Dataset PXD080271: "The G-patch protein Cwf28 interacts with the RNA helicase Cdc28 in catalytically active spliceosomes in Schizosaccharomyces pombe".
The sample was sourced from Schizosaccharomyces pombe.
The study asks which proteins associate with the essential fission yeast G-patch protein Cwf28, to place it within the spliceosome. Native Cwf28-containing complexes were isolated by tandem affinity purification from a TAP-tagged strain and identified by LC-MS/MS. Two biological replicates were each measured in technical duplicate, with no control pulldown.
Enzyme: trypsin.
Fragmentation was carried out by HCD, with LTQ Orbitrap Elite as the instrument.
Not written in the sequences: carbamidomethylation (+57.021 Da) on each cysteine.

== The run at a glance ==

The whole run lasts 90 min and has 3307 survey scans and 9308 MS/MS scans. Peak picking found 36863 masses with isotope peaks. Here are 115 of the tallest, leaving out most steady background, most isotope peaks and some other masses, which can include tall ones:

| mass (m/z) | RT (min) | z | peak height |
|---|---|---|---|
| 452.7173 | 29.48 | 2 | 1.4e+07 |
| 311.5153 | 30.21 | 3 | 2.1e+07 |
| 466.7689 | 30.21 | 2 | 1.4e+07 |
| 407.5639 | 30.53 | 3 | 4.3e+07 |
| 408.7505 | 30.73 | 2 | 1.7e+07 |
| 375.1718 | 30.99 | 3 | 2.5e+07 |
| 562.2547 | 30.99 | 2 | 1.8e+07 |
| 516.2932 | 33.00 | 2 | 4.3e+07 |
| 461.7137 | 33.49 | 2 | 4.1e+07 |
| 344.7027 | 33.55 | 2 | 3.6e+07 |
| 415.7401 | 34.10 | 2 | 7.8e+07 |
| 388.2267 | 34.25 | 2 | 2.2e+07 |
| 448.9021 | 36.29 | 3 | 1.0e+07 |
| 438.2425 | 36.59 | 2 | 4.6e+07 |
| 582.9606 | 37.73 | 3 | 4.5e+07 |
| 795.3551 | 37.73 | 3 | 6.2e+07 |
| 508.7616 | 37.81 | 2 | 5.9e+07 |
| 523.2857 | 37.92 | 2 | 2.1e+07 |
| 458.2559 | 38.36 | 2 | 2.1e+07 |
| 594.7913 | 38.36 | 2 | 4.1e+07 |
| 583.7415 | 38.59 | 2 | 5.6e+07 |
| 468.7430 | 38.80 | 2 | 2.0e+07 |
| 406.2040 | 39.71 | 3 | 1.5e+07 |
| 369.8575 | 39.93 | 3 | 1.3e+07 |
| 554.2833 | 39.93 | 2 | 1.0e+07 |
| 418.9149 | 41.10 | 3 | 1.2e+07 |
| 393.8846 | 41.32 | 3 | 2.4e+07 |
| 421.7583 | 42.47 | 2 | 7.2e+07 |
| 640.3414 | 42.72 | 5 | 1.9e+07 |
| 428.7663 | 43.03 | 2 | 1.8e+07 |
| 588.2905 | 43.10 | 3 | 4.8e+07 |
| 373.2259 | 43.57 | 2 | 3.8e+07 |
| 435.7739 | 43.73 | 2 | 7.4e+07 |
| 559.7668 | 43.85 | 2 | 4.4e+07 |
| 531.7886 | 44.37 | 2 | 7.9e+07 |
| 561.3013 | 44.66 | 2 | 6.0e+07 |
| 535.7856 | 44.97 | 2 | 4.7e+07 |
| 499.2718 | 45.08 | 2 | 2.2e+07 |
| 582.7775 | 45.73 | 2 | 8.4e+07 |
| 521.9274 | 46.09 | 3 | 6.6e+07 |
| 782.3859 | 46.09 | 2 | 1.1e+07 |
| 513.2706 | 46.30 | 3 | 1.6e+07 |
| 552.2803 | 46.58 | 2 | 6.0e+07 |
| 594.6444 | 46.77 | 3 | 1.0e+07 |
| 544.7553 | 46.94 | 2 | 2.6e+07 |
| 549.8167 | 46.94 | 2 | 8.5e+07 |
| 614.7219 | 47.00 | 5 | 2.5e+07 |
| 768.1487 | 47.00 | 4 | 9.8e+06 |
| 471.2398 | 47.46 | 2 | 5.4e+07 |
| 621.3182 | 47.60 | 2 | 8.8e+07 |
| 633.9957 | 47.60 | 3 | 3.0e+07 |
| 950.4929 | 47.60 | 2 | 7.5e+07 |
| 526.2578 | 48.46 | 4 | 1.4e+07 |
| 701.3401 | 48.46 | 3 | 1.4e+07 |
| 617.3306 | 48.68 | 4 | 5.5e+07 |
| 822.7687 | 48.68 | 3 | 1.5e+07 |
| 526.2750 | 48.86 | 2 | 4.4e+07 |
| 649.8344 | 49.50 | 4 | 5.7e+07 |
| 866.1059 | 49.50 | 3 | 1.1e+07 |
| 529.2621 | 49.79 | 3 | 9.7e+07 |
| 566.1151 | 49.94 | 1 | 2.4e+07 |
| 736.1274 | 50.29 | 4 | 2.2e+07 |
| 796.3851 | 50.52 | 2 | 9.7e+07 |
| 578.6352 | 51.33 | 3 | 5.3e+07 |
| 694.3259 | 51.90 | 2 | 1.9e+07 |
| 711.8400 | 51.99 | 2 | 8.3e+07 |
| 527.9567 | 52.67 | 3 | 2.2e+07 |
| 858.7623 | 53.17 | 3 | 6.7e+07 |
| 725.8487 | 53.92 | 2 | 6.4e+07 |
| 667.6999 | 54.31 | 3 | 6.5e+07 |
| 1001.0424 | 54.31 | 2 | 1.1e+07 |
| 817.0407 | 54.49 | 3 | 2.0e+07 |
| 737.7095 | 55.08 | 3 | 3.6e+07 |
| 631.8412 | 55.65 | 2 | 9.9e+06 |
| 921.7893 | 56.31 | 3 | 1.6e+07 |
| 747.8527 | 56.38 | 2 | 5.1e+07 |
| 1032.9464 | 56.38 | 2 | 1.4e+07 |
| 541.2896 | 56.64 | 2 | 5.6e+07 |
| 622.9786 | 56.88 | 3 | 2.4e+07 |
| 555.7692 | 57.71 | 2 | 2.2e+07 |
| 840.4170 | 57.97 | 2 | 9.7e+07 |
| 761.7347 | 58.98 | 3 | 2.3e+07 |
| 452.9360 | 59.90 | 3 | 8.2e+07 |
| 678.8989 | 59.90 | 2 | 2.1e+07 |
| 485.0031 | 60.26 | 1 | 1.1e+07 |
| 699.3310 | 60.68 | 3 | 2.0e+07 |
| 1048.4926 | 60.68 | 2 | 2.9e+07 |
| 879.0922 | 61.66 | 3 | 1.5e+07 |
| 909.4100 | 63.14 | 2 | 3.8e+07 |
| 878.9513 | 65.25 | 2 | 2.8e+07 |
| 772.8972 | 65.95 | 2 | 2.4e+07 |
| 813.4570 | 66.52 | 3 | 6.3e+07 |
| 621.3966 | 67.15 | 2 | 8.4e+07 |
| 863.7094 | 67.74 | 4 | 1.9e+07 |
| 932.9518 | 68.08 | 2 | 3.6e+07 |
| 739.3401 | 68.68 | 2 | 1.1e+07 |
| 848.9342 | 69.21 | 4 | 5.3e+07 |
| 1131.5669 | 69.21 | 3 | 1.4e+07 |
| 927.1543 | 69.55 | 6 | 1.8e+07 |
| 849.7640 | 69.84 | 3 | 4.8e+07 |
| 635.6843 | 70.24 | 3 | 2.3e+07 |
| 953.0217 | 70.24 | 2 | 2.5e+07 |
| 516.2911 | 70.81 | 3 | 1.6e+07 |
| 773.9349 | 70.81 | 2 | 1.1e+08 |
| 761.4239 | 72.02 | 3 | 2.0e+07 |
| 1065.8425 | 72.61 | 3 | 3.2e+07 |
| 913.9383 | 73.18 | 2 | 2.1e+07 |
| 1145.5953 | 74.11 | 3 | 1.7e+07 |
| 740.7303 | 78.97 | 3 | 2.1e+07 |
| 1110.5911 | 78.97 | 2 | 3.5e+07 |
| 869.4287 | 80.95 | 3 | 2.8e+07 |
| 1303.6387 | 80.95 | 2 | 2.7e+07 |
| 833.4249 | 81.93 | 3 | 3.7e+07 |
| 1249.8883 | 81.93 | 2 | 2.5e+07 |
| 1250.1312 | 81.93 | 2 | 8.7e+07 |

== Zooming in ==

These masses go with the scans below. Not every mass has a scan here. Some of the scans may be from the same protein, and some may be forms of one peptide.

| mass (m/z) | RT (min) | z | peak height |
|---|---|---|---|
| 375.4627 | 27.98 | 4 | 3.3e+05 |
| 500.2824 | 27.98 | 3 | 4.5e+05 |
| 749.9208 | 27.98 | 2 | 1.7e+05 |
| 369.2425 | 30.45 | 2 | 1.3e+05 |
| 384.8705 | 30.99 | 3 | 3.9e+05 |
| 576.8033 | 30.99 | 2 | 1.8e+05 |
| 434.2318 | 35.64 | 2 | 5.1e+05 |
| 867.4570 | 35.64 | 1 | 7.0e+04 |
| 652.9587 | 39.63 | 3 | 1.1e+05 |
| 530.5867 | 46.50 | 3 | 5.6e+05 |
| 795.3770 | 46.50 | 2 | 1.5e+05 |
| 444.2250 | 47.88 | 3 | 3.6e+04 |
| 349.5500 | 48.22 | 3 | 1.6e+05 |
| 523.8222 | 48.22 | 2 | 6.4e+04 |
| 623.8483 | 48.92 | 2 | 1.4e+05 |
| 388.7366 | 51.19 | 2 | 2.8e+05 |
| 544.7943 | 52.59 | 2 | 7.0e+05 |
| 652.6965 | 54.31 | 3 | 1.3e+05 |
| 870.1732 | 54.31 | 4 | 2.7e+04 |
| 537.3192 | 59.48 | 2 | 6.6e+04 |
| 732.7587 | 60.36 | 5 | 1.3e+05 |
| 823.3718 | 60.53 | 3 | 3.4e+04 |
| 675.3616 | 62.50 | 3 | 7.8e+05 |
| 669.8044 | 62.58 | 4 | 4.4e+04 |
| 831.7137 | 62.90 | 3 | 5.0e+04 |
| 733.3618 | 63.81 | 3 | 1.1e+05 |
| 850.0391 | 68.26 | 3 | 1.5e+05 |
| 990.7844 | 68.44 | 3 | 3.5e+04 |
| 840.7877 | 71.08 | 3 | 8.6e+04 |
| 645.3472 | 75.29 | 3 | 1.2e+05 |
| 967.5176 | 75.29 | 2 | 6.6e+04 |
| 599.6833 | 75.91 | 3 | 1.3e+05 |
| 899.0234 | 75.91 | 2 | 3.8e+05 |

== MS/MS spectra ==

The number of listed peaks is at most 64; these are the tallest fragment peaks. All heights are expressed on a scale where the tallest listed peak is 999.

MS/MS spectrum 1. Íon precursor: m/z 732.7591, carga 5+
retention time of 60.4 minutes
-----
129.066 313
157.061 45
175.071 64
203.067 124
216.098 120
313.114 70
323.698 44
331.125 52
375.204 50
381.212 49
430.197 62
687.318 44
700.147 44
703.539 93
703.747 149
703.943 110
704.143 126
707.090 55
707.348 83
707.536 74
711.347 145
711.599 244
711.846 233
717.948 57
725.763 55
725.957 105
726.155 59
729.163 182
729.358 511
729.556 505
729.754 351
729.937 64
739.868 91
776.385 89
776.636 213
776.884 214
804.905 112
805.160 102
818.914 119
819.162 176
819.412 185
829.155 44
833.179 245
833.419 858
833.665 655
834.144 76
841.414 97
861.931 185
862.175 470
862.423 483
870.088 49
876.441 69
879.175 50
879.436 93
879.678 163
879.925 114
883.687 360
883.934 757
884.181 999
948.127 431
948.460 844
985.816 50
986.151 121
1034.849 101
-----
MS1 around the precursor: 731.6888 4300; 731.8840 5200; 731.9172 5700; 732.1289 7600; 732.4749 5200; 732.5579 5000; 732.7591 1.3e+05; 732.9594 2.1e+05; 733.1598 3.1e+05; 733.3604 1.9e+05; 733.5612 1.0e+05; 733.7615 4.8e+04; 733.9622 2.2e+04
Leading candidate: GASDGGLFIPHSPNRFPGFDIETEELDDETLRK
Posterior probability: 90%
Source protein: Large ribosomal subunit protein uL18A (rpl501, P52822) (or a close relative)
Fragment annotation:
mz,ion
129.066,b2
216.098,b3
313.114,b4-H2O
323.698,y5++
331.125,b4
381.212,y6++
729.163,precursor-H2O^5
729.358,precursor-NH3^5
729.556,precursor-NH3^5 13C
729.754,precursor-NH3^5 13C2
870.088,y22+++
876.441,y7
948.127,y24+++
948.460,y24+++ 13C
985.816,y25+++
986.151,y25+++ 13C
1034.849,y26+++

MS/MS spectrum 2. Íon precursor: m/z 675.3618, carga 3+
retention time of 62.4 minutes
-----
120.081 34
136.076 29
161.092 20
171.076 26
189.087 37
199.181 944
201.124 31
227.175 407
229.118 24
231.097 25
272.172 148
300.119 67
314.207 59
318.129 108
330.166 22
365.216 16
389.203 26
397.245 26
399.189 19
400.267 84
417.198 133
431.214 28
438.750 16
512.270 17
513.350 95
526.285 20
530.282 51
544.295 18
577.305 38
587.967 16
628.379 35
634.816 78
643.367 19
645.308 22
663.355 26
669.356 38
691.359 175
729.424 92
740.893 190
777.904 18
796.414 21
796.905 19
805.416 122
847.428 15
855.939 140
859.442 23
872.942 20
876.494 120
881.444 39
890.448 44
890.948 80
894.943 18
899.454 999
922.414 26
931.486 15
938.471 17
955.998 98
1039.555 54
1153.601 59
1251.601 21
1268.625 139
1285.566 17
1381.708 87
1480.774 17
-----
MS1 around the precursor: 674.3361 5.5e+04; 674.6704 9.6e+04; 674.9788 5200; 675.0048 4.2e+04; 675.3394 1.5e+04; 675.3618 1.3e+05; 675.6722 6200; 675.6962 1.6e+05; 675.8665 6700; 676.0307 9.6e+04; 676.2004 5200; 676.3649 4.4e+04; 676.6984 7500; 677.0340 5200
Leading candidate: IISTEVIDNYFTDIKPR
Posterior probability: 99%
Source protein: Peptidylprolyl isomerase cyp7 (cyp7, O42941)
Fragment annotation:
mz,ion
120.081,imm F
136.076,imm Y
161.092,int ST-CO
171.076,int ST-H2O
189.087,int ST
199.181,a2
201.124,int IS
227.175,b2
229.118,int EV
231.097,int TE
272.172,y2
300.119,int STE-H2O
314.207,b3
318.129,int STE
330.166,int TEV
365.216,y6++
397.245,b4-H2O
400.267,y3
417.198,int STEV
431.214,int ISTE
438.750,y7++
513.350,y4
526.285,b5-H2O
544.295,b5
577.305,y9++
628.379,y5
634.816,y10++
643.367,b6
669.356,precursor-H2O+++
691.359,y11++
729.424,y6
740.893,y12++
796.414,y13-H2O++
796.905,y13-NH3++
805.416,y13++
847.428,y14-NH3++
855.939,y14++
876.494,y7
890.448,y15-H2O++
890.948,y15-NH3++
899.454,y15++
955.998,y16++
1039.555,y8
1153.601,y9
1251.601,y10-NH3
1268.625,y10
1381.708,y11
1480.774,y12

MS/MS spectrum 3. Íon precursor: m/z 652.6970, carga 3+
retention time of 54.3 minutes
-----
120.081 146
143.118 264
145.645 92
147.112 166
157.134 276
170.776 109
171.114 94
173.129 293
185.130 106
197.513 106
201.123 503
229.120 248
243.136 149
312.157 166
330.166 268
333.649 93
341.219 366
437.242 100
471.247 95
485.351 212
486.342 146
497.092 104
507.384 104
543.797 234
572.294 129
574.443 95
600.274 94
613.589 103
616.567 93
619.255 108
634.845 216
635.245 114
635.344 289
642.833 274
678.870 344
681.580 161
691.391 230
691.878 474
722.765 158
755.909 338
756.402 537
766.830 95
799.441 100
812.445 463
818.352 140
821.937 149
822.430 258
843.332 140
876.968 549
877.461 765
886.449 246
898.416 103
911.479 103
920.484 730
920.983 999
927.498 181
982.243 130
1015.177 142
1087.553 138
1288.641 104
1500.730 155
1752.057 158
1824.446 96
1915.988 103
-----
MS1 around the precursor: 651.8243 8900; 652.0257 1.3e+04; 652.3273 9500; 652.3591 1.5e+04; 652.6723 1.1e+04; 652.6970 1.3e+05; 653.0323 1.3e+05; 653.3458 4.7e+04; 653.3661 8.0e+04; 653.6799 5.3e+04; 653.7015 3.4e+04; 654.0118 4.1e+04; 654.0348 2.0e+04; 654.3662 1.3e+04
Leading candidate: ISELELDANQRPVFPPK via the M+3 peak
Posterior probability: 90%
Source protein: Peptidylprolyl isomerase cyp7 (cyp7, O42941)
Fragment annotation:
mz,ion
120.081,imm F
147.112,y1
171.114,y3++
173.129,a2
201.123,b2
312.157,b3-H2O
330.166,b3
341.219,y3
471.247,int LELD
572.294,b5
634.845,y11++
635.344,y11++ 13C
691.391,y12++
755.909,y13++
812.445,y14++
876.968,y15++
911.479,y16-H2O++
920.484,y16++
920.983,y16++ 13C

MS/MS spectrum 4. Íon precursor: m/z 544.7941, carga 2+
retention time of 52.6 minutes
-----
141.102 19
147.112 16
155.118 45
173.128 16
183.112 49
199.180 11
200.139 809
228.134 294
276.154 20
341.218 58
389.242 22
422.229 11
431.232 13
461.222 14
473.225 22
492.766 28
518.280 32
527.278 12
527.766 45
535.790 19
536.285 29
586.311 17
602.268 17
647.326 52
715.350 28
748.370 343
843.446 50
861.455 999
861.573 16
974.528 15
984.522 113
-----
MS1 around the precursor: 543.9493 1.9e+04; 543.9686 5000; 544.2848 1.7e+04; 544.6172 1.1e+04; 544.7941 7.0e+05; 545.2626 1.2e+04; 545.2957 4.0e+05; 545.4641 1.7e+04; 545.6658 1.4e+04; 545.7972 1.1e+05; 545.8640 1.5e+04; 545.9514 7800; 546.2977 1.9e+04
Leading candidate: NILTEELEK
Posterior probability: 99%
Source protein: Peptidylprolyl isomerase cyp7 (cyp7, O42941)
Fragment annotation:
mz,ion
147.112,y1
200.139,a2
228.134,b2
276.154,y2
341.218,b3
389.242,y3
422.229,y7-H2O++
431.232,y7++
473.225,int LTEE
518.280,y4
535.790,precursor-H2O++
536.285,precursor-NH3++
647.326,y5
748.370,y6
843.446,y7-H2O
861.455,y7
974.528,y8

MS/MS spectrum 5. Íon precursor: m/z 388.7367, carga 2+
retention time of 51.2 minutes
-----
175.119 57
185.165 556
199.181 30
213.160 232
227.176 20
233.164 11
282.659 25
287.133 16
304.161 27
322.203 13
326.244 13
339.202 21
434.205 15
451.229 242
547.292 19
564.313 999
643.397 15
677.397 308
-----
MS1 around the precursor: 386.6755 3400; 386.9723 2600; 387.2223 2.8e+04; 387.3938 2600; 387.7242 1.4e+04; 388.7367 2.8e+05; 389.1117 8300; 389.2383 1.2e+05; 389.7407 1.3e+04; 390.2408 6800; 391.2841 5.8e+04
Leading candidate: VLFGVNK
Posterior probability: 80%
Source protein: Uncharacterized mitochondrial carrier C227.03c (SPAC227.03c, Q9UTD6), if the peptide is right
Fragment annotation:
mz,ion
185.165,a2
213.160,b2
282.659,y5++
339.202,y6++
547.292,y5-NH3
564.313,y5
677.397,y6

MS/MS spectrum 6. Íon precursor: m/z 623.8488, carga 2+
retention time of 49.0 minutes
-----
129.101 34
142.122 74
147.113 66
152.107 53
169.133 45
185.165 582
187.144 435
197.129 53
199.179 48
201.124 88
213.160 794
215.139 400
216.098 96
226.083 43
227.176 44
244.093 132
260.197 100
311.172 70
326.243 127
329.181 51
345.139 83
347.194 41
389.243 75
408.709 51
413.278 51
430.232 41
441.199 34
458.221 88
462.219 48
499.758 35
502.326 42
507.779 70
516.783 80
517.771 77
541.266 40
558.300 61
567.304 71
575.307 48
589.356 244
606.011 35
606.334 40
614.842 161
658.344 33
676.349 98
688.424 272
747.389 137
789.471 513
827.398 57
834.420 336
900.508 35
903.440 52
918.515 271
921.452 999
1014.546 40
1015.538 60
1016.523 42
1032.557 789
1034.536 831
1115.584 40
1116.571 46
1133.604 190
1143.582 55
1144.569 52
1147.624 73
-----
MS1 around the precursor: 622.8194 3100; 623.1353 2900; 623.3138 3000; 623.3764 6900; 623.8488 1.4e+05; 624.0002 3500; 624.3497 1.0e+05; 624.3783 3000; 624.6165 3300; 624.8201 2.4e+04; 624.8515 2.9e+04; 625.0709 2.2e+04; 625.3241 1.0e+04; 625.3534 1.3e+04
Leading candidate: LTNETVSIELK
Posterior probability: 99%
Source protein: Small nuclear ribonucleoprotein Sm D1 (smd1, O42661)
Fragment annotation:
mz,ion
129.101,y1-H2O
147.113,y1
187.144,a2
197.129,b2-H2O
201.124,int TV
215.139,b2
216.098,int TN
226.083,int NE-H2O
244.093,int NE
260.197,y2
311.172,b3-H2O
329.181,b3
345.139,int TNE
389.243,y3
430.232,a4
441.199,b4-NH3
458.221,b4
502.326,y4
507.779,y9-H2O++
516.783,y9++
541.266,b5-H2O
558.300,y10-H2O++
567.304,y10++
589.356,y5
614.842,precursor-H2O++
658.344,b6
688.424,y6
789.471,y7
900.508,y8-H2O
918.515,y8
1014.546,y9-H2O
1015.538,y9-NH3
1032.557,y9
1115.584,y10-H2O
1116.571,y10-NH3
1133.604,y10

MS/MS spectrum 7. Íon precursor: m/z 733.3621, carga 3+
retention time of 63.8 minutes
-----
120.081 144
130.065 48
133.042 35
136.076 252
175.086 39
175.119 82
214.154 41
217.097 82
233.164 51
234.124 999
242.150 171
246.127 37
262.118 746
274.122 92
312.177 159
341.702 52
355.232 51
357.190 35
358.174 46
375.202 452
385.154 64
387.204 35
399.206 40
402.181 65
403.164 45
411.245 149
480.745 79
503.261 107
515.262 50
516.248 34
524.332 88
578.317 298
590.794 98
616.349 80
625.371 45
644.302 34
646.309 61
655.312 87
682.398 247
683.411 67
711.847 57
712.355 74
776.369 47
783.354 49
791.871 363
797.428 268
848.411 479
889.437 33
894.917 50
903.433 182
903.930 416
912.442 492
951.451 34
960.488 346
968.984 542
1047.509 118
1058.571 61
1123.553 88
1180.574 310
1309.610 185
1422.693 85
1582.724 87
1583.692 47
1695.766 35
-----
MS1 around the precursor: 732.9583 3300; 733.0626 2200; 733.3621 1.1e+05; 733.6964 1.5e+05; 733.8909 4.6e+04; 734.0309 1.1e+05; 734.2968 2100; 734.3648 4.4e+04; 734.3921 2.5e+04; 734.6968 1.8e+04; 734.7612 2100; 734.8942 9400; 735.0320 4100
Leading candidate: NFIQLCLEGYYDGTIVHR
Posterior probability: 99%
Source protein: Peptidylprolyl isomerase cyp7 (cyp7, O42941)
Fragment annotation:
mz,ion
120.081,imm F
133.042,imm C(cam)
136.076,imm Y
175.119,y1
214.154,int IQ-CO
234.124,a2
242.150,int IQ
246.127,int LC-CO
262.118,b2
274.122,int LC
312.177,y2
341.702,y6++
355.232,int IQL
357.190,b3-H2O
358.174,b3-NH3
375.202,b3
385.154,int CLE-H2O
387.204,int LCL
402.181,int QLC
403.164,int CLE
411.245,y3
480.745,y8++
503.261,b4
515.262,int IQLC
516.248,int LCLE
524.332,y4
590.794,y10++
616.349,b5
625.371,y5
646.309,y11-H2O++
655.312,y11++
682.398,y6
711.847,y12++
712.355,y12++ 13C
776.369,b6
783.354,y13-NH3++
791.871,y13++
797.428,y7
848.411,y14++
903.433,y15-H2O++
903.930,y15-NH3++
912.442,y15++
960.488,y8
968.984,y16++
1123.553,y9
1180.574,y10
1309.610,y11
1422.693,y12
1582.724,y13

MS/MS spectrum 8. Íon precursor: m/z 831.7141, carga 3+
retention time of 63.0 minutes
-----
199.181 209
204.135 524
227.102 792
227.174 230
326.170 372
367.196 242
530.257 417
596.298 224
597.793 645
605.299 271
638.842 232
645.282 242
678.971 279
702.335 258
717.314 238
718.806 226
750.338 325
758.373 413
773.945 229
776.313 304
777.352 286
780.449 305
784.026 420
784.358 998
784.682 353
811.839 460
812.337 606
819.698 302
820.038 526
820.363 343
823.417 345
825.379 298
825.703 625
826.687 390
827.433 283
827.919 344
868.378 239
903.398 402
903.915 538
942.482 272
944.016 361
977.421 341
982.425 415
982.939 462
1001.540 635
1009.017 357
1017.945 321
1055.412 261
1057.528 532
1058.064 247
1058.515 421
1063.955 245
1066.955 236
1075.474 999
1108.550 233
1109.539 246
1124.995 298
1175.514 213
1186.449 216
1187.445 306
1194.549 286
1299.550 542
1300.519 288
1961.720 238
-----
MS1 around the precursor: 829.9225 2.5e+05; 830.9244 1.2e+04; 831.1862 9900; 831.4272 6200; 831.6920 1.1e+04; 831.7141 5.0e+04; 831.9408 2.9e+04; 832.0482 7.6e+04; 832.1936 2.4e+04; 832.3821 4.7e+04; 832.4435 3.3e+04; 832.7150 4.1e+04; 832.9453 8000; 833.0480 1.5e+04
Leading candidate: [+42.0106]-TTVDTQHDDMIHDAILDYYGK
Posterior probability: 99%
Source protein: Protein transport protein sec13 (sec13, O94319)
Fragment annotation:
mz,ion
199.181,int IL-CO
204.135,y2
227.102,b2-H2O
227.174,int IL
326.170,b3-H2O
367.196,y3
530.257,y4
597.793,y10++
645.282,y5
717.314,y18+++
718.806,b12++
750.338,y19+++
758.373,y6
776.313,b13++
777.352,y13++
784.026,y20+++
784.358,y20+++ 13C
811.839,b14++
812.337,b14++ 13C
825.379,b7
825.703,precursor-H2O+++
868.378,b15++
903.398,y15++
942.482,y8
982.425,b17++
1017.945,y17++
1055.412,b9
1057.528,y9
1063.955,b18++
1066.955,y18-NH3++
1075.474,y18++
1124.995,y19++
1175.514,y20++
1186.449,b10
1187.445,b10 13C
1194.549,y10
1299.550,b11

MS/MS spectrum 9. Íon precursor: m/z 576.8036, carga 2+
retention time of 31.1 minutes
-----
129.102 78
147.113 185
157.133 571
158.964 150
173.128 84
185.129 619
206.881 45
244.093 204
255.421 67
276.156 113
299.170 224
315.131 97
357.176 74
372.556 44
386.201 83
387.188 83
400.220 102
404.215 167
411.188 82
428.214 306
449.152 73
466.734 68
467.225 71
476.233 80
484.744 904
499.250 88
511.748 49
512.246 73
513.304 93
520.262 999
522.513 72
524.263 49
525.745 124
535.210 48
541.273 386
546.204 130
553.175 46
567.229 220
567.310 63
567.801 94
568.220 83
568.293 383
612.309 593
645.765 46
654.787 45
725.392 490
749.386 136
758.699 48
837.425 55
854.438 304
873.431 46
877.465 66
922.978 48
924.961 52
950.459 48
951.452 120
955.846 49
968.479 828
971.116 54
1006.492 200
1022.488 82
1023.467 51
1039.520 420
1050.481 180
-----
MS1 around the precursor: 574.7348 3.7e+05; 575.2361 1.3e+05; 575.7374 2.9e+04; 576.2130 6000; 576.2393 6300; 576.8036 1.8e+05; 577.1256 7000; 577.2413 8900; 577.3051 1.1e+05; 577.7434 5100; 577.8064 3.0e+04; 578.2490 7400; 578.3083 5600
Leading candidate: IANELAHQEK
Posterior probability: 99%
Source protein: Peptidylprolyl isomerase cyp7 (cyp7, O42941)
Fragment annotation:
mz,ion
129.102,y1-H2O
147.113,y1
157.133,a2
185.129,b2
244.093,int NE
276.156,y2
299.170,b3
315.131,int ANE
357.176,int NEL
386.201,y3-H2O
387.188,y3-NH3
400.220,a4
404.215,y3
411.188,b4-NH3
428.214,b4
476.233,y8-NH3++
484.744,y8++
511.748,y9-NH3++
520.262,y9++
541.273,y4
567.801,precursor-H2O++
568.293,precursor-NH3++
612.309,y5
725.392,y6
854.438,y7
951.452,y8-NH3
968.479,y8
1006.492,b9
1022.488,y9-NH3
1039.520,y9

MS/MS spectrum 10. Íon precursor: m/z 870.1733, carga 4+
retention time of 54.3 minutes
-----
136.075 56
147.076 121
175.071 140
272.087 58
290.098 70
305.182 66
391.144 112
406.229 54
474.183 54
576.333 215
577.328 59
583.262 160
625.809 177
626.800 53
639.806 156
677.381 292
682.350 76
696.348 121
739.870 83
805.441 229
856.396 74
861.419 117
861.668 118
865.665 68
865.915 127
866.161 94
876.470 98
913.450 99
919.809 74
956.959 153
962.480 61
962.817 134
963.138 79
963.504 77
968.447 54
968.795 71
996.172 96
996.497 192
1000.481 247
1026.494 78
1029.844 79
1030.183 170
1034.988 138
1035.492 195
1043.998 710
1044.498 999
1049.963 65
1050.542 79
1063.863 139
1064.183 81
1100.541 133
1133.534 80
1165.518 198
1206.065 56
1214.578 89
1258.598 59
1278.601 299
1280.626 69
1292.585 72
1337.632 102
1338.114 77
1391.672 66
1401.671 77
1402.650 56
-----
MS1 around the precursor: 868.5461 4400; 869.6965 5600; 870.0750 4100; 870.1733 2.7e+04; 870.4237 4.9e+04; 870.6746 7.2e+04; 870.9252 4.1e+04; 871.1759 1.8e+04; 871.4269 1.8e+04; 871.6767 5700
Leading candidate: SSDTTTELSKDLISSSSSIHSTYSSAQTGLTSAK
Posterior probability: 99%
Source protein: Peptidylprolyl isomerase cyp7 (cyp7, O42941)
Fragment annotation:
mz,ion
136.075,imm Y
147.076,a2
175.071,b2
272.087,b3-H2O
290.098,b3
305.182,y3
391.144,b4
406.229,y4
474.183,b5-H2O
576.333,y6
583.262,b11++
639.806,b12++
677.381,y7
696.348,b13++
739.870,b14++
805.441,y8
865.665,precursor-H2O++++
865.915,precursor-NH3++++
866.161,precursor-NH3++++ 13C
876.470,y9
913.450,y18++
956.959,y19++
962.480,y28+++
962.817,y28+++ 13C
963.504,y10
996.172,y29+++
1000.481,y20++
1029.844,y30+++
1030.183,y30+++ 13C
1034.988,y21-H2O++
1035.492,y21-NH3++
1043.998,y21++
1044.498,y21++ 13C
1050.542,y11
1100.541,y22++
1165.518,b11
1206.065,b23-NH3++
1214.578,b23++
1278.601,b12
1292.585,b25-H2O++
1391.672,b13
1401.671,y14

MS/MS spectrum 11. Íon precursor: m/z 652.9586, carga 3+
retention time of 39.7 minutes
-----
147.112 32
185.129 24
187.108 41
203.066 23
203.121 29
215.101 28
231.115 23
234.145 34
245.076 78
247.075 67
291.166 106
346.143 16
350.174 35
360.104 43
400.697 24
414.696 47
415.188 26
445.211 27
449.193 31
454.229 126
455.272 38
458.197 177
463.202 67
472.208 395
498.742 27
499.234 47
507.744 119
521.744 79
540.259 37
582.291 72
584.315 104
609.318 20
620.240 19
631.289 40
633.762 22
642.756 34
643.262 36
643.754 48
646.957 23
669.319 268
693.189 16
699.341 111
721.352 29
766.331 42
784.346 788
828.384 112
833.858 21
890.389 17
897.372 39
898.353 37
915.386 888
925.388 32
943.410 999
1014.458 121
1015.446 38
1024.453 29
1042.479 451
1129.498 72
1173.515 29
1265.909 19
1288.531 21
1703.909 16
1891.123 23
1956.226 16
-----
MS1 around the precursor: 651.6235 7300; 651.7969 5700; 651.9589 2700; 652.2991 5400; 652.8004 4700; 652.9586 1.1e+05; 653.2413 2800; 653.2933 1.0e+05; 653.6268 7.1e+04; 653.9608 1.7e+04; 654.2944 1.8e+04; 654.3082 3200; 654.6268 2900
Leading candidate: IRNAEDEDVMDSQYGSK
Posterior probability: 99%
Source protein: Peptidylprolyl isomerase cyp7 (cyp7, O42941)
Fragment annotation:
mz,ion
147.112,y1
187.108,int DV-CO
203.066,int DS
203.121,int VM-CO
215.101,int DV
231.115,int VM
234.145,y2
245.076,int ED
247.075,int MD
291.166,y3
346.143,int DVM
350.174,b6++
360.104,int DED
414.696,b7++
449.193,y8-H2O++
454.229,y4
455.272,b4
458.197,y8++
463.202,b8-H2O++
472.208,b8++
521.744,b9++
582.291,y5
584.315,b5
646.957,precursor-H2O+++
669.319,y6
699.341,b6
766.331,y7-H2O
784.346,y7
828.384,b7
833.858,b14++
897.372,y8-H2O
898.353,y8-NH3
915.386,y8
943.410,b8
1014.458,y9
1042.479,b9
1173.515,b10

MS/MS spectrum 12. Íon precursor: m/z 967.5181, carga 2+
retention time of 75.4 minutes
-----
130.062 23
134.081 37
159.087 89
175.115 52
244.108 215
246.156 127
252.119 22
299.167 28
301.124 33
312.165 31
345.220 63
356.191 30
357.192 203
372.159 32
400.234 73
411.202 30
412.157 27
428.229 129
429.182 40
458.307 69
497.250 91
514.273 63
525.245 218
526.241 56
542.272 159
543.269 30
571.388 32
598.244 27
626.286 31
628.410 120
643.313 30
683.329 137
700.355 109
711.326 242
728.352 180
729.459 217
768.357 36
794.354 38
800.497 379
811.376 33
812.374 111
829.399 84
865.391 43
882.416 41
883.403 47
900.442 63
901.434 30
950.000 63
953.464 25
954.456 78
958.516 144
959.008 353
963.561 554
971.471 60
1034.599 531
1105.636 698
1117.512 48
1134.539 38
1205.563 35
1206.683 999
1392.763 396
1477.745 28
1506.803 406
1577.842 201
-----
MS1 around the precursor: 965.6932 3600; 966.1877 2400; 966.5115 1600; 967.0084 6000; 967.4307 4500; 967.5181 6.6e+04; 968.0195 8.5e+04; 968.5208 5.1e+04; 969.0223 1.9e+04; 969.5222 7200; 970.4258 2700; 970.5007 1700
Leading candidate: WGLANWTAAYATGLLVAR
Posterior probability: 99%
Source protein: Large ribosomal subunit protein uL18A (rpl501, P52822) (or a close relative)
Fragment annotation:
mz,ion
244.108,b2
246.156,y2
356.191,int GLAN
357.192,b3
400.234,a4
428.229,b4
458.307,y4
514.273,a5
525.245,b5-NH3
542.272,b5
571.388,y5
628.410,y6
700.355,a6
711.326,b6-NH3
728.352,b6
729.459,y7
800.497,y8
812.374,b7-NH3
829.399,b7
883.403,b8-NH3
900.442,b8
953.464,b9-H2O
958.516,precursor-H2O++
959.008,precursor-NH3++
963.561,y9
971.471,b9
1034.599,y10
1105.636,y11
1117.512,b10-NH3
1134.539,b10
1205.563,b11
1206.683,y12
1392.763,y13
1506.803,y14
1577.842,y15

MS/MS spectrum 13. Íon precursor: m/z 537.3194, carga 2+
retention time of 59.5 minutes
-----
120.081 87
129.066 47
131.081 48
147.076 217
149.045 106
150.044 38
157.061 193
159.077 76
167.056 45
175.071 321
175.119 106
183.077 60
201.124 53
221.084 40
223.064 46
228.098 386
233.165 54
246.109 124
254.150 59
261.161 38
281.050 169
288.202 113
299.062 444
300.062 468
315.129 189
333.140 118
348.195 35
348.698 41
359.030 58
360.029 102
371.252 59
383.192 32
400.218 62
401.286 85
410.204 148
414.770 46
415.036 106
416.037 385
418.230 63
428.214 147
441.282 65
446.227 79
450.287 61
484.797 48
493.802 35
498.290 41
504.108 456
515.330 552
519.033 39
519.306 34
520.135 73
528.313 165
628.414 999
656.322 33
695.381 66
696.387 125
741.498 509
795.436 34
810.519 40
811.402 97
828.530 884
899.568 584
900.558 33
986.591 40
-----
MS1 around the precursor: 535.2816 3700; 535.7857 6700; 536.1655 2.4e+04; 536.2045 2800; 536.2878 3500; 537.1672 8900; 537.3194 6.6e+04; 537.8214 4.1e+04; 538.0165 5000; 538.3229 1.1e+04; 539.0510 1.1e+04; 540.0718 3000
Leading candidate: SSASLLNILR
Posterior probability: 99%
Source protein: Nucleoporin nup124 (nup124, Q09904)
Fragment annotation:
mz,ion
131.081,int SA-CO
147.076,a2
157.061,b2-H2O
159.077,int SA
175.071,b2
175.119,y1
201.124,int SL
228.098,b3-H2O
246.109,b3
288.202,y2
315.129,b4-H2O
333.140,b4
371.252,y6++
401.286,y3
414.770,y7++
418.230,a5
428.214,b5-H2O
441.282,y8-H2O++
446.227,b5
450.287,y8++
484.797,y9-H2O++
493.802,y9++
515.330,y4
528.313,precursor-H2O++
628.414,y5
656.322,b7-NH3
741.498,y6
810.519,y7-H2O
828.530,y7
899.568,y8
986.591,y9

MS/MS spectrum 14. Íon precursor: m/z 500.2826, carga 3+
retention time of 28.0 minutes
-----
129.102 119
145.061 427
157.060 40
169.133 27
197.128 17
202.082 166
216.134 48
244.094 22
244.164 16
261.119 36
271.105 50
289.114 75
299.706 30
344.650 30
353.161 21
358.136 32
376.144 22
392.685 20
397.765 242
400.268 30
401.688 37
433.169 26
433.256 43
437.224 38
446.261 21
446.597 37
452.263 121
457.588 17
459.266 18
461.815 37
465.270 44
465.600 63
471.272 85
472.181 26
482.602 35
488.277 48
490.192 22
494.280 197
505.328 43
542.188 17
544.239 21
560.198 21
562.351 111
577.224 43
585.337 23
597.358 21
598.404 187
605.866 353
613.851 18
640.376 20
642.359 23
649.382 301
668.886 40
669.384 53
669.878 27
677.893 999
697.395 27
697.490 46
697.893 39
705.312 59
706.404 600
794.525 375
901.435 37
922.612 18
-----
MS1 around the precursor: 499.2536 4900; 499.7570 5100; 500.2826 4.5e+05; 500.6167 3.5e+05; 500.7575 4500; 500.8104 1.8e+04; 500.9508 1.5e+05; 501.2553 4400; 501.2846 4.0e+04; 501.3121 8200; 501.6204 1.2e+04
Leading candidate: SGGSSNSKPVVVRPK
Posterior probability: 99%
Source protein: Peptidylprolyl isomerase cyp7 (cyp7, O42941)
Fragment annotation:
mz,ion
129.102,y1-H2O
145.061,b2
169.133,int PV-CO
197.128,int PV
202.082,b3
216.134,int SK
244.164,y2
261.119,a4
271.105,b4-H2O
289.114,b4
299.706,y5++
344.650,b8-NH3++
353.161,b8++
358.136,b5-H2O
376.144,b5
392.685,b9-H2O++
397.765,y7++
400.268,y3
401.688,b9++
433.256,y12+++
452.263,y13+++
461.815,y8++
471.272,y14+++
472.181,b6-H2O
490.192,b6
494.280,precursor-H2O+++
505.328,y9++
560.198,b7-NH3
562.351,y10++
577.224,b7
597.358,y11-NH3++
598.404,y5
605.866,y11++
640.376,y12-H2O++
649.382,y12++
668.886,y13-H2O++
669.384,y13-NH3++
677.893,y13++
697.395,y14-H2O++
697.893,y14-NH3++
705.312,b8
706.404,y14++
794.525,y7
901.435,b10
922.612,y8

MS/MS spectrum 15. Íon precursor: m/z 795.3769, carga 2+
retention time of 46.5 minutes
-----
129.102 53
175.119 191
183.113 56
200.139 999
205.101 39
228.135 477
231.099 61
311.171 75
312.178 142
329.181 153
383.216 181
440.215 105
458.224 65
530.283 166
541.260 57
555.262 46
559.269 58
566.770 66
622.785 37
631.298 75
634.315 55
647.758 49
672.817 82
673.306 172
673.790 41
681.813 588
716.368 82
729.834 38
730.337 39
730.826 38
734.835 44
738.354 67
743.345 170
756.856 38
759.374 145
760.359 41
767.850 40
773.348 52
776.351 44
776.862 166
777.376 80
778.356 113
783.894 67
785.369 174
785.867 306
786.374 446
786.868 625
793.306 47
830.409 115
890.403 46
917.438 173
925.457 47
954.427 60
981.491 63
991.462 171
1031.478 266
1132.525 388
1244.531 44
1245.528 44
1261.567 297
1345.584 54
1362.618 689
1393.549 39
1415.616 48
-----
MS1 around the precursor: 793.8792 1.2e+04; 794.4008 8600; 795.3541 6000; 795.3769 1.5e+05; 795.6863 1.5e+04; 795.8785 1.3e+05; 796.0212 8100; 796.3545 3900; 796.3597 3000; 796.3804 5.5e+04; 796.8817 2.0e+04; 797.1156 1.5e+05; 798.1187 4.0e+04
Leading candidate: NITETNSNWFAHR
Posterior probability: 99%
Source protein: Peptidylprolyl isomerase cyp7 (cyp7, O42941)
Fragment annotation:
mz,ion
175.119,y1
200.139,a2
228.135,b2
231.099,int TE
311.171,b3-H2O
312.178,y2
329.181,b3
383.216,y3
440.215,b4-H2O
458.224,b4
530.283,y4
541.260,b5-H2O
559.269,b5
566.770,y9++
622.785,y10-NH3++
631.298,y10++
672.817,y11-H2O++
673.306,b6
681.813,y11++
716.368,y5
729.834,y12-NH3++
730.337,y12-NH3++ 13C
738.354,y12++
760.359,b7
786.374,precursor-H2O++
786.868,precursor-NH3++
830.409,y6
917.438,y7
1031.478,y8
1132.525,y9
1244.531,y10-NH3
1245.528,y10-NH3 13C
1261.567,y10
1345.584,y11-NH3
1362.618,y11
1415.616,b12

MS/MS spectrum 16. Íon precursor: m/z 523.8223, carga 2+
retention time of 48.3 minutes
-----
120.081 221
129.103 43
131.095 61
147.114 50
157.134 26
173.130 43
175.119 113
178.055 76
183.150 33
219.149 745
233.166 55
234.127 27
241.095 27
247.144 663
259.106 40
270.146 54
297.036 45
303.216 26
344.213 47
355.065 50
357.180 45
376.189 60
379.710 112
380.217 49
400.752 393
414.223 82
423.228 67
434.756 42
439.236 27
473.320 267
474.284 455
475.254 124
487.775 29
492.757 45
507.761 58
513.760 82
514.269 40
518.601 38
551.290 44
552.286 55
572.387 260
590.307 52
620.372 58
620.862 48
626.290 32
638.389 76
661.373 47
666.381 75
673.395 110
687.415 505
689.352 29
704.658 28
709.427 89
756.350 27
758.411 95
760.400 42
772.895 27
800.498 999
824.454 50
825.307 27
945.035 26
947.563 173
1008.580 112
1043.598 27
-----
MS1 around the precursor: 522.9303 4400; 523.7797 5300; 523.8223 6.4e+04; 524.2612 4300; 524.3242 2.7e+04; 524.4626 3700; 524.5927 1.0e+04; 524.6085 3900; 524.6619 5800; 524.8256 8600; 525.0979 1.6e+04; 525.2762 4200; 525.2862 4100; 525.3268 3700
Leading candidate: VFLDVGLKR
Posterior probability: 99%
Source protein: Large ribosomal subunit protein uL18A (rpl501, P52822) (or a close relative)
Fragment annotation:
mz,ion
120.081,imm F
175.119,y1
219.149,a2
247.144,b2
303.216,y2
344.213,y6++
376.189,int FLD
400.752,y7++
473.320,y4
474.284,y8++
475.254,b4
572.387,y5
687.415,y6
800.498,y7
947.563,y8

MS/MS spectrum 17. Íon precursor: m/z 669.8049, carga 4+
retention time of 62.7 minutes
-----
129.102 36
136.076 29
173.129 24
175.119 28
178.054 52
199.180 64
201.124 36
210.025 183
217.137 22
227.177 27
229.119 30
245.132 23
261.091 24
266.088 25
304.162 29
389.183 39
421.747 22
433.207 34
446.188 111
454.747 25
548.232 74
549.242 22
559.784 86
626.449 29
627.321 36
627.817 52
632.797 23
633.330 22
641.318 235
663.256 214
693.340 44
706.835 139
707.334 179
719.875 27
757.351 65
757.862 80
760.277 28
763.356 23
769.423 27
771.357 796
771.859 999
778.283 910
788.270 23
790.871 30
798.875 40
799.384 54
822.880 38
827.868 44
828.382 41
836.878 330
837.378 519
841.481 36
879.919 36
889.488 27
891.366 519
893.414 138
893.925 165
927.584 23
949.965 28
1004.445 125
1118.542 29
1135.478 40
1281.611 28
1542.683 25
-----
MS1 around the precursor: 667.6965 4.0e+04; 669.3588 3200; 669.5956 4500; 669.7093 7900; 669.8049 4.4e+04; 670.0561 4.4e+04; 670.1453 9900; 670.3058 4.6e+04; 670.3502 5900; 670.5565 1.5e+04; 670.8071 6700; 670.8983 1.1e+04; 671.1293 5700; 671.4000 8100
Leading candidate: KYIYGGHVAEYMEMLIDDDEER
Posterior probability: 99%
Source protein: Large ribosomal subunit protein uL18A (rpl501, P52822) (or a close relative)
Fragment annotation:
mz,ion
136.076,imm Y
175.119,y1
199.180,int LI-CO
201.124,int ID-CO
217.137,int ML-CO
227.177,int LI
229.119,int ID
245.132,int ML
261.091,int ME
304.162,y2
433.207,y3
446.188,y7++
548.232,y4
559.784,b10++
632.797,b11-NH3++
641.318,b11++
663.256,y5
706.835,b12++
707.334,b12++ 13C
760.277,y6-H2O
771.357,b13++
771.859,b13++ 13C
778.283,y6
827.868,b14-H2O++
836.878,b14++
837.378,b14++ 13C
891.366,y7
893.414,b15++
949.965,b16++
1004.445,y8
1135.478,y9
1281.611,b11

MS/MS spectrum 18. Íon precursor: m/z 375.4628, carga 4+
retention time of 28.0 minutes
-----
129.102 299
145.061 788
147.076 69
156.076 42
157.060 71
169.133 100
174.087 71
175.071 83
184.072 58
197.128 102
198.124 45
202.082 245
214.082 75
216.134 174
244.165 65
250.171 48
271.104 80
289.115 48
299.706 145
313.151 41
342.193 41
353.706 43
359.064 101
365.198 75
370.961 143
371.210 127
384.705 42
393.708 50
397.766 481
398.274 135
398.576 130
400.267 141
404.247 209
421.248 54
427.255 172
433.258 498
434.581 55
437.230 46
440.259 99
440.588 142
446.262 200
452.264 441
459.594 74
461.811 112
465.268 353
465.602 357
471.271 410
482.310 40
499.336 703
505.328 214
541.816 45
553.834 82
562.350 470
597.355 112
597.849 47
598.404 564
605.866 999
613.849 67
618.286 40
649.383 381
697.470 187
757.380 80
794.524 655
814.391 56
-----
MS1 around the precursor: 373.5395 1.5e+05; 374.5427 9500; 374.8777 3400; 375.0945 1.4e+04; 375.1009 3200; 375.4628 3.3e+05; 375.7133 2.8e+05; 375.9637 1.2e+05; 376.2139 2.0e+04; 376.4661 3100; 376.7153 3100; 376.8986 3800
Same neutral mass as scan 14, in a different charge state and at about the same time. Recurring here: scan 14's y8++, y9++, y10++, y11++, y12++, y12+++, y13+++ and y14+++.
Leading candidate: SGGSSNSKPVVVRPK
Posterior probability: 99%
Source protein: Peptidylprolyl isomerase cyp7 (cyp7, O42941)
Fragment annotation:
mz,ion
129.102,y1-H2O
145.061,b2
147.076,int SS-CO
157.060,int SS-H2O
169.133,int PV-CO
174.087,a3
175.071,int SS
184.072,b3-H2O
197.128,int PV
198.124,int SK-H2O
202.082,b3
216.134,int SK
244.165,y2
250.171,y4++
271.104,b4-H2O
289.115,b4
299.706,y5++
353.706,y14++++
370.961,precursor-H2O++++
371.210,precursor-NH3++++
397.766,y7++
400.267,y3
404.247,y11+++
433.258,y12+++
452.264,y13+++
461.811,y8++
471.271,y14+++
482.310,y4-NH3
499.336,y4
505.328,y9++
553.834,y10-NH3++
562.350,y10++
597.355,y11-NH3++
598.404,y5
605.866,y11++
649.383,y12++
697.470,y6
794.524,y7

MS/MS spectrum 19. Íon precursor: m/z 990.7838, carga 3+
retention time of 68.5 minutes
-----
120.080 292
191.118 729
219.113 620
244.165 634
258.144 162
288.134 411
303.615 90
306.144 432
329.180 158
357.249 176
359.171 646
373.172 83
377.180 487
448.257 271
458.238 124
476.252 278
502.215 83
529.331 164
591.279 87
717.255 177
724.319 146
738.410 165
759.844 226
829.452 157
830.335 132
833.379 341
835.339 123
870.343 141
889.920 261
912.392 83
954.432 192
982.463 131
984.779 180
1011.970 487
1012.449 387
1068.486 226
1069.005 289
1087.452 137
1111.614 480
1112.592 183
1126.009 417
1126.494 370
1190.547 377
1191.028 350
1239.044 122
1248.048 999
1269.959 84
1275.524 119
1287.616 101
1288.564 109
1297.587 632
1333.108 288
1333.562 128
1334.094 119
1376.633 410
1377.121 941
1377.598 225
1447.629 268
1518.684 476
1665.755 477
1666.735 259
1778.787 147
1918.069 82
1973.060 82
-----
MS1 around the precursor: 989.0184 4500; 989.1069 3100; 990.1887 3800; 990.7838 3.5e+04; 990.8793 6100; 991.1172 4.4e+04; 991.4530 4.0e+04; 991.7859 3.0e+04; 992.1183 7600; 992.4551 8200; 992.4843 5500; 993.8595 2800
Leading candidate: AFSAVDEDLDEIFACEDDVHYTALPK
Posterior probability: 99%
Source protein: Nucleoporin nup124 (nup124, Q09904)
Fragment annotation:
mz,ion
120.080,imm F
191.118,a2
219.113,b2
244.165,y2
258.144,int SAV
288.134,b3-H2O
306.144,b3
357.249,y3
359.171,b4-H2O
373.172,int SAVD
377.180,b4
448.257,a5
458.238,b5-H2O
476.252,b5
529.331,y5
591.279,b6
724.319,y12++
759.844,y13++
829.452,y7
833.379,y14++
835.339,b8
889.920,y15++
954.432,y16++
984.779,precursor-H2O+++
1011.970,y17++
1068.486,y18++
1126.009,y19++
1190.547,y20++
1239.044,y21-H2O++
1248.048,y21++
1287.616,y11
1288.564,y22-H2O++
1297.587,y22++
1333.108,y23++
1376.633,y24++
1447.629,y12
1518.684,y13
1665.755,y14

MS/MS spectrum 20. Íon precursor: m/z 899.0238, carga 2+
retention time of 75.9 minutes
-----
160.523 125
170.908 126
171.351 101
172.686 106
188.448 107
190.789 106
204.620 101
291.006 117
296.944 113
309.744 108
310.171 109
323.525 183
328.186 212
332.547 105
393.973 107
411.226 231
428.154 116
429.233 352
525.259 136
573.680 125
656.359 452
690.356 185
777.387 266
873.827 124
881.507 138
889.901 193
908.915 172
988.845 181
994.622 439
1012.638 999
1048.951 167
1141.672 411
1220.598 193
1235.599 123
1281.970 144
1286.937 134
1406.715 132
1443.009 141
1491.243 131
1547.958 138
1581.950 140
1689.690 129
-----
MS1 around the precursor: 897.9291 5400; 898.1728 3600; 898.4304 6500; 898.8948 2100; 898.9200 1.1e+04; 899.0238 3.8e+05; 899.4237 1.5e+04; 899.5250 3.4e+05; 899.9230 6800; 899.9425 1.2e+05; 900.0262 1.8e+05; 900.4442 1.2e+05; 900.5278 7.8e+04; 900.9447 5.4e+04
Leading candidate: [+42.0106]-ATLTNLEPLATGTVILK
Posterior probability: 90%
Source protein: Peptidylprolyl isomerase cyp7 (cyp7, O42941)
Fragment annotation:
mz,ion
328.186,b3
411.226,b4-H2O
429.233,b4
656.359,b6
994.622,y10-H2O
1012.638,y10
1141.672,y11

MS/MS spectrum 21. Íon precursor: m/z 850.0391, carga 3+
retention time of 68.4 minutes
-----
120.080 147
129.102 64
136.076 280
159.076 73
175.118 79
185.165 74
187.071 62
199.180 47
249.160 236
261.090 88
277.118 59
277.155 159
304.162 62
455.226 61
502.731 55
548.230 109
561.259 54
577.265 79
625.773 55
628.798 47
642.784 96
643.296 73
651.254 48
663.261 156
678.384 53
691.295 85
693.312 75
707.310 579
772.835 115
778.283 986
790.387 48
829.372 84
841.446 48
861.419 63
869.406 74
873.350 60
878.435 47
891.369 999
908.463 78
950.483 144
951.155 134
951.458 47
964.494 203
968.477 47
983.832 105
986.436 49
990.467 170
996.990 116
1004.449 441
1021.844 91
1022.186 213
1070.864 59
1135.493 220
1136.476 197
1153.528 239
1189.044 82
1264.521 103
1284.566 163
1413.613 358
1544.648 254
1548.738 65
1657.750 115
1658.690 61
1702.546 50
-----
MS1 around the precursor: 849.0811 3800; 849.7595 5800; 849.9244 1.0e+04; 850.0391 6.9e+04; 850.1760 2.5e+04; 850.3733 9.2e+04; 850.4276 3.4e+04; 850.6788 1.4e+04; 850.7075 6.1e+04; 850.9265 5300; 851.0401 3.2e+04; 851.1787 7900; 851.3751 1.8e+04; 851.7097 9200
Relative to scan 17, this peptide measures about 128.10 Da lighter. The peaks in common include scan 17's y1, y2, y4, y5, y6, y7, y8 and y9. Moved by the same mass, divided by the ion's charge: that scan's b11 to 1153.528 (b10 here), b11++ to 577.265 (b10++ here), b12++ to 642.784 (b11++ here), b13++ to 707.310 (b12++ here), b14++ to 772.835 (b13++ here).
Leading candidate: YIYGGHVAEYMEMLIDDDEER
Posterior probability: 99%
Source protein: Large ribosomal subunit protein uL18A (rpl501, P52822) (or a close relative)
Fragment annotation:
mz,ion
136.076,imm Y
175.118,y1
249.160,a2
261.090,int ME
277.155,b2
304.162,y2
502.731,y8++
548.230,y4
577.265,b10++
642.784,b11++
663.261,y5
707.310,b12++
772.835,b13++
778.283,y6
790.387,b7
829.372,b14++
861.419,b8
873.350,y7-H2O
891.369,y7
986.436,y8-H2O
990.467,b9
1004.449,y8
1135.493,y9
1136.476,y19++
1153.528,b10
1264.521,y10
1284.566,b11
1413.613,b12
1544.648,b13
1657.750,b14

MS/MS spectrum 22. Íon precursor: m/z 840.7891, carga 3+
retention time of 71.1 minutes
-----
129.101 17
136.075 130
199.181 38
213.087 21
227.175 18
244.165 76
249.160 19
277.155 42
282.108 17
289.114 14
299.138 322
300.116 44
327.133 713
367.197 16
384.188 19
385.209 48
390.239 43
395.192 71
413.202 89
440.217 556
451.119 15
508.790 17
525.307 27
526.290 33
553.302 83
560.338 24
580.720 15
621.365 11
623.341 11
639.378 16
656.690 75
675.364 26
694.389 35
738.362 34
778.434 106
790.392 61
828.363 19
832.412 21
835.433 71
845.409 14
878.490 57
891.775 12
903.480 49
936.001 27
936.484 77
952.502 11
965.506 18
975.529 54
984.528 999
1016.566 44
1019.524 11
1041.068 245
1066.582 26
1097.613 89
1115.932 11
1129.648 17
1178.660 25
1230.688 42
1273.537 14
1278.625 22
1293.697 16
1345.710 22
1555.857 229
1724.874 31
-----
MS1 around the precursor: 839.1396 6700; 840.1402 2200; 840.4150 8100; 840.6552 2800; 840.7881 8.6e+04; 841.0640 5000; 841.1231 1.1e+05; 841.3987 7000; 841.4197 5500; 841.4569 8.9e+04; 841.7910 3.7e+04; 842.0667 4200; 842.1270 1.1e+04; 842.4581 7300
Leading candidate: YYILPDSLPLDTLLIDDSTKPK
Posterior probability: 99%
Source protein: Small nuclear ribonucleoprotein Sm D1 (smd1, O42661)
Fragment annotation:
mz,ion
129.101,y1-H2O
136.075,imm Y
199.181,int IL-CO
213.087,int PD
227.175,int IL
244.165,y2
249.160,int YI-CO
277.155,int YI
299.138,a2
327.133,b2
390.239,int YIL
413.202,int LPDS
440.217,b3
508.790,y9++
525.307,a4
553.302,b4
560.338,y5
623.341,int PDSLPL
675.364,y6
778.434,y14++
790.392,y7
878.490,y16++
903.480,y8
936.001,y17++
965.506,b8
975.529,y18-H2O++
984.528,y18++
1016.566,y9
1041.068,y19++
1097.613,y20++
1129.648,y10
1230.688,y11
1345.710,y12
1555.857,y14

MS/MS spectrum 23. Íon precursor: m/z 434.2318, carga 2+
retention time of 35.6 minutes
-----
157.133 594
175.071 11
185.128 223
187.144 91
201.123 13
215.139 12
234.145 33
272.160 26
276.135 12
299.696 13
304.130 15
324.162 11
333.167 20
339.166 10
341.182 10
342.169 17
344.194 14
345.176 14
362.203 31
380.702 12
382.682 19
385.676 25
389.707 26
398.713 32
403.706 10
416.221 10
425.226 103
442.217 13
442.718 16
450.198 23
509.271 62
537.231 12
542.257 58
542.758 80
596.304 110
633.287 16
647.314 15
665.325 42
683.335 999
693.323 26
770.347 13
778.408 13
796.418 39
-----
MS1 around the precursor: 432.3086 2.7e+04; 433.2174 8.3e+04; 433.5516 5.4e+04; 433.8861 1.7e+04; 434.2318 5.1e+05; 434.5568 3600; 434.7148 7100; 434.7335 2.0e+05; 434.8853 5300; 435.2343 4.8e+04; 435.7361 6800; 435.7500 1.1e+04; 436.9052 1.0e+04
Leading candidate: ALSSFQSK
Posterior probability: 99%
Source protein: Peptidylprolyl isomerase cyp7 (cyp7, O42941)
Fragment annotation:
mz,ion
157.133,a2
175.071,int SS
185.128,b2
201.123,int LS
234.145,y2
272.160,b3
276.135,int FQ
333.167,y6-H2O++
341.182,b4-H2O
342.169,y6++
344.194,y3-H2O
345.176,y3-NH3
362.203,y3
389.707,y7-H2O++
398.713,y7++
425.226,precursor-H2O++
450.198,int SSFQ
509.271,y4
596.304,y5
665.325,y6-H2O
683.335,y6
778.408,y7-H2O
796.418,y7

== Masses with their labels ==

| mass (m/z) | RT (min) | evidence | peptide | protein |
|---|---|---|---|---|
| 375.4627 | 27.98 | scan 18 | SGGSSNSKPVVVRPK | cyp7 |
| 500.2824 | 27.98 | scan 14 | SGGSSNSKPVVVRPK | cyp7 |
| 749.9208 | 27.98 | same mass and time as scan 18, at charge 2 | SGGSSNSKPVVVRPK | cyp7 |
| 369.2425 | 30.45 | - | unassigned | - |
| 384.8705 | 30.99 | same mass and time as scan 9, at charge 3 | IANELAHQEK | cyp7 |
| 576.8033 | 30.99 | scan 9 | IANELAHQEK | cyp7 |
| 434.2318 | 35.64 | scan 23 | ALSSFQSK | cyp7 |
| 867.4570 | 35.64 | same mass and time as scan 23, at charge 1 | ALSSFQSK | cyp7 |
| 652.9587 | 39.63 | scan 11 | IRNAEDEDVMDSQYGSK | cyp7 |
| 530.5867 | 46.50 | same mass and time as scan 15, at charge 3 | NITETNSNWFAHR | cyp7 |
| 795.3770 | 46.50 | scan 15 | NITETNSNWFAHR | cyp7 |
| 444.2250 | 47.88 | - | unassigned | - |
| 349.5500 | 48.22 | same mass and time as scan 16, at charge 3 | VFLDVGLKR | rpl501 (or a close relative) |
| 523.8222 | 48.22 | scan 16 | VFLDVGLKR | rpl501 (or a close relative) |
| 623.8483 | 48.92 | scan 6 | LTNETVSIELK | smd1 |
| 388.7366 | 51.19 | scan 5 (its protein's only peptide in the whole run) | VLFGVNK (uncertain) | SPAC227.03c, if the peptide is right (rests on one peptide) |
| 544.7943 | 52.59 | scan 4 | NILTEELEK | cyp7 |
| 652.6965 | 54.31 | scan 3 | ISELELDANQRPVFPPK via the M+3 peak | cyp7 |
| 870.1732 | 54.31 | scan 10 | SSDTTTELSKDLISSSSSIHSTYSSAQTGLTSAK | cyp7 |
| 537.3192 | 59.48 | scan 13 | SSASLLNILR | nup124 |
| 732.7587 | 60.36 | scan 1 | GASDGGLFIPHSPNRFPGFDIETEELDDETLRK | rpl501 (or a close relative) |
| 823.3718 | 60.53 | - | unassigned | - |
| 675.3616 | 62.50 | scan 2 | IISTEVIDNYFTDIKPR | cyp7 |
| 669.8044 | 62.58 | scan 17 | KYIYGGHVAEYMEMLIDDDEER | rpl501 (or a close relative) |
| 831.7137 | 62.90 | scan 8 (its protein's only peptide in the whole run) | [+42.0106]-TTVDTQHDDMIHDAILDYYGK | sec13 (rests on one peptide) |
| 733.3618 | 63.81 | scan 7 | NFIQLCLEGYYDGTIVHR | cyp7 |
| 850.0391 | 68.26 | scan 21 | YIYGGHVAEYMEMLIDDDEER | rpl501 (or a close relative) |
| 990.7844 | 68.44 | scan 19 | AFSAVDEDLDEIFACEDDVHYTALPK | nup124 |
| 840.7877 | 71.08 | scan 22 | YYILPDSLPLDTLLIDDSTKPK | smd1 |
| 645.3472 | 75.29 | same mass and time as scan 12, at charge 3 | WGLANWTAAYATGLLVAR | rpl501 (or a close relative) |
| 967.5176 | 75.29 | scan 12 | WGLANWTAAYATGLLVAR | rpl501 (or a close relative) |
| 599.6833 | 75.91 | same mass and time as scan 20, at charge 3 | [+42.0106]-ATLTNLEPLATGTVILK | cyp7 |
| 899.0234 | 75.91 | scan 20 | [+42.0106]-ATLTNLEPLATGTVILK | cyp7 |

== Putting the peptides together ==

- Scans 1, 12, 16, 17 and 21: 5 peptides of Large ribosomal subunit protein uL18A (rpl501, P52822). These scans cover residues 90-107, 144-152 and 165-218 of its 294 residues. Each could also come from a close relative.
- Scans 2, 3, 4, 7, 9, 10, 11, 14, 15, 18, 20 and 23: 11 peptides of Peptidylprolyl isomerase cyp7 (cyp7, O42941). These scans cover residues 2-18, 39-56, 144-177, 186-195, 237-270, 312-326, 329-337, 362-386 and 411-423 of its 463 residues.
- Scans 6 and 22: 2 peptides of Small nuclear ribonucleoprotein Sm D1 (smd1, O42661). These scans cover residues 10-20 and 67-88 of its 117 residues.
- Scans 13 and 19: 2 peptides of Nucleoporin nup124 (nup124, Q09904). These scans cover residues 165-174 and 340-365 of its 1159 residues.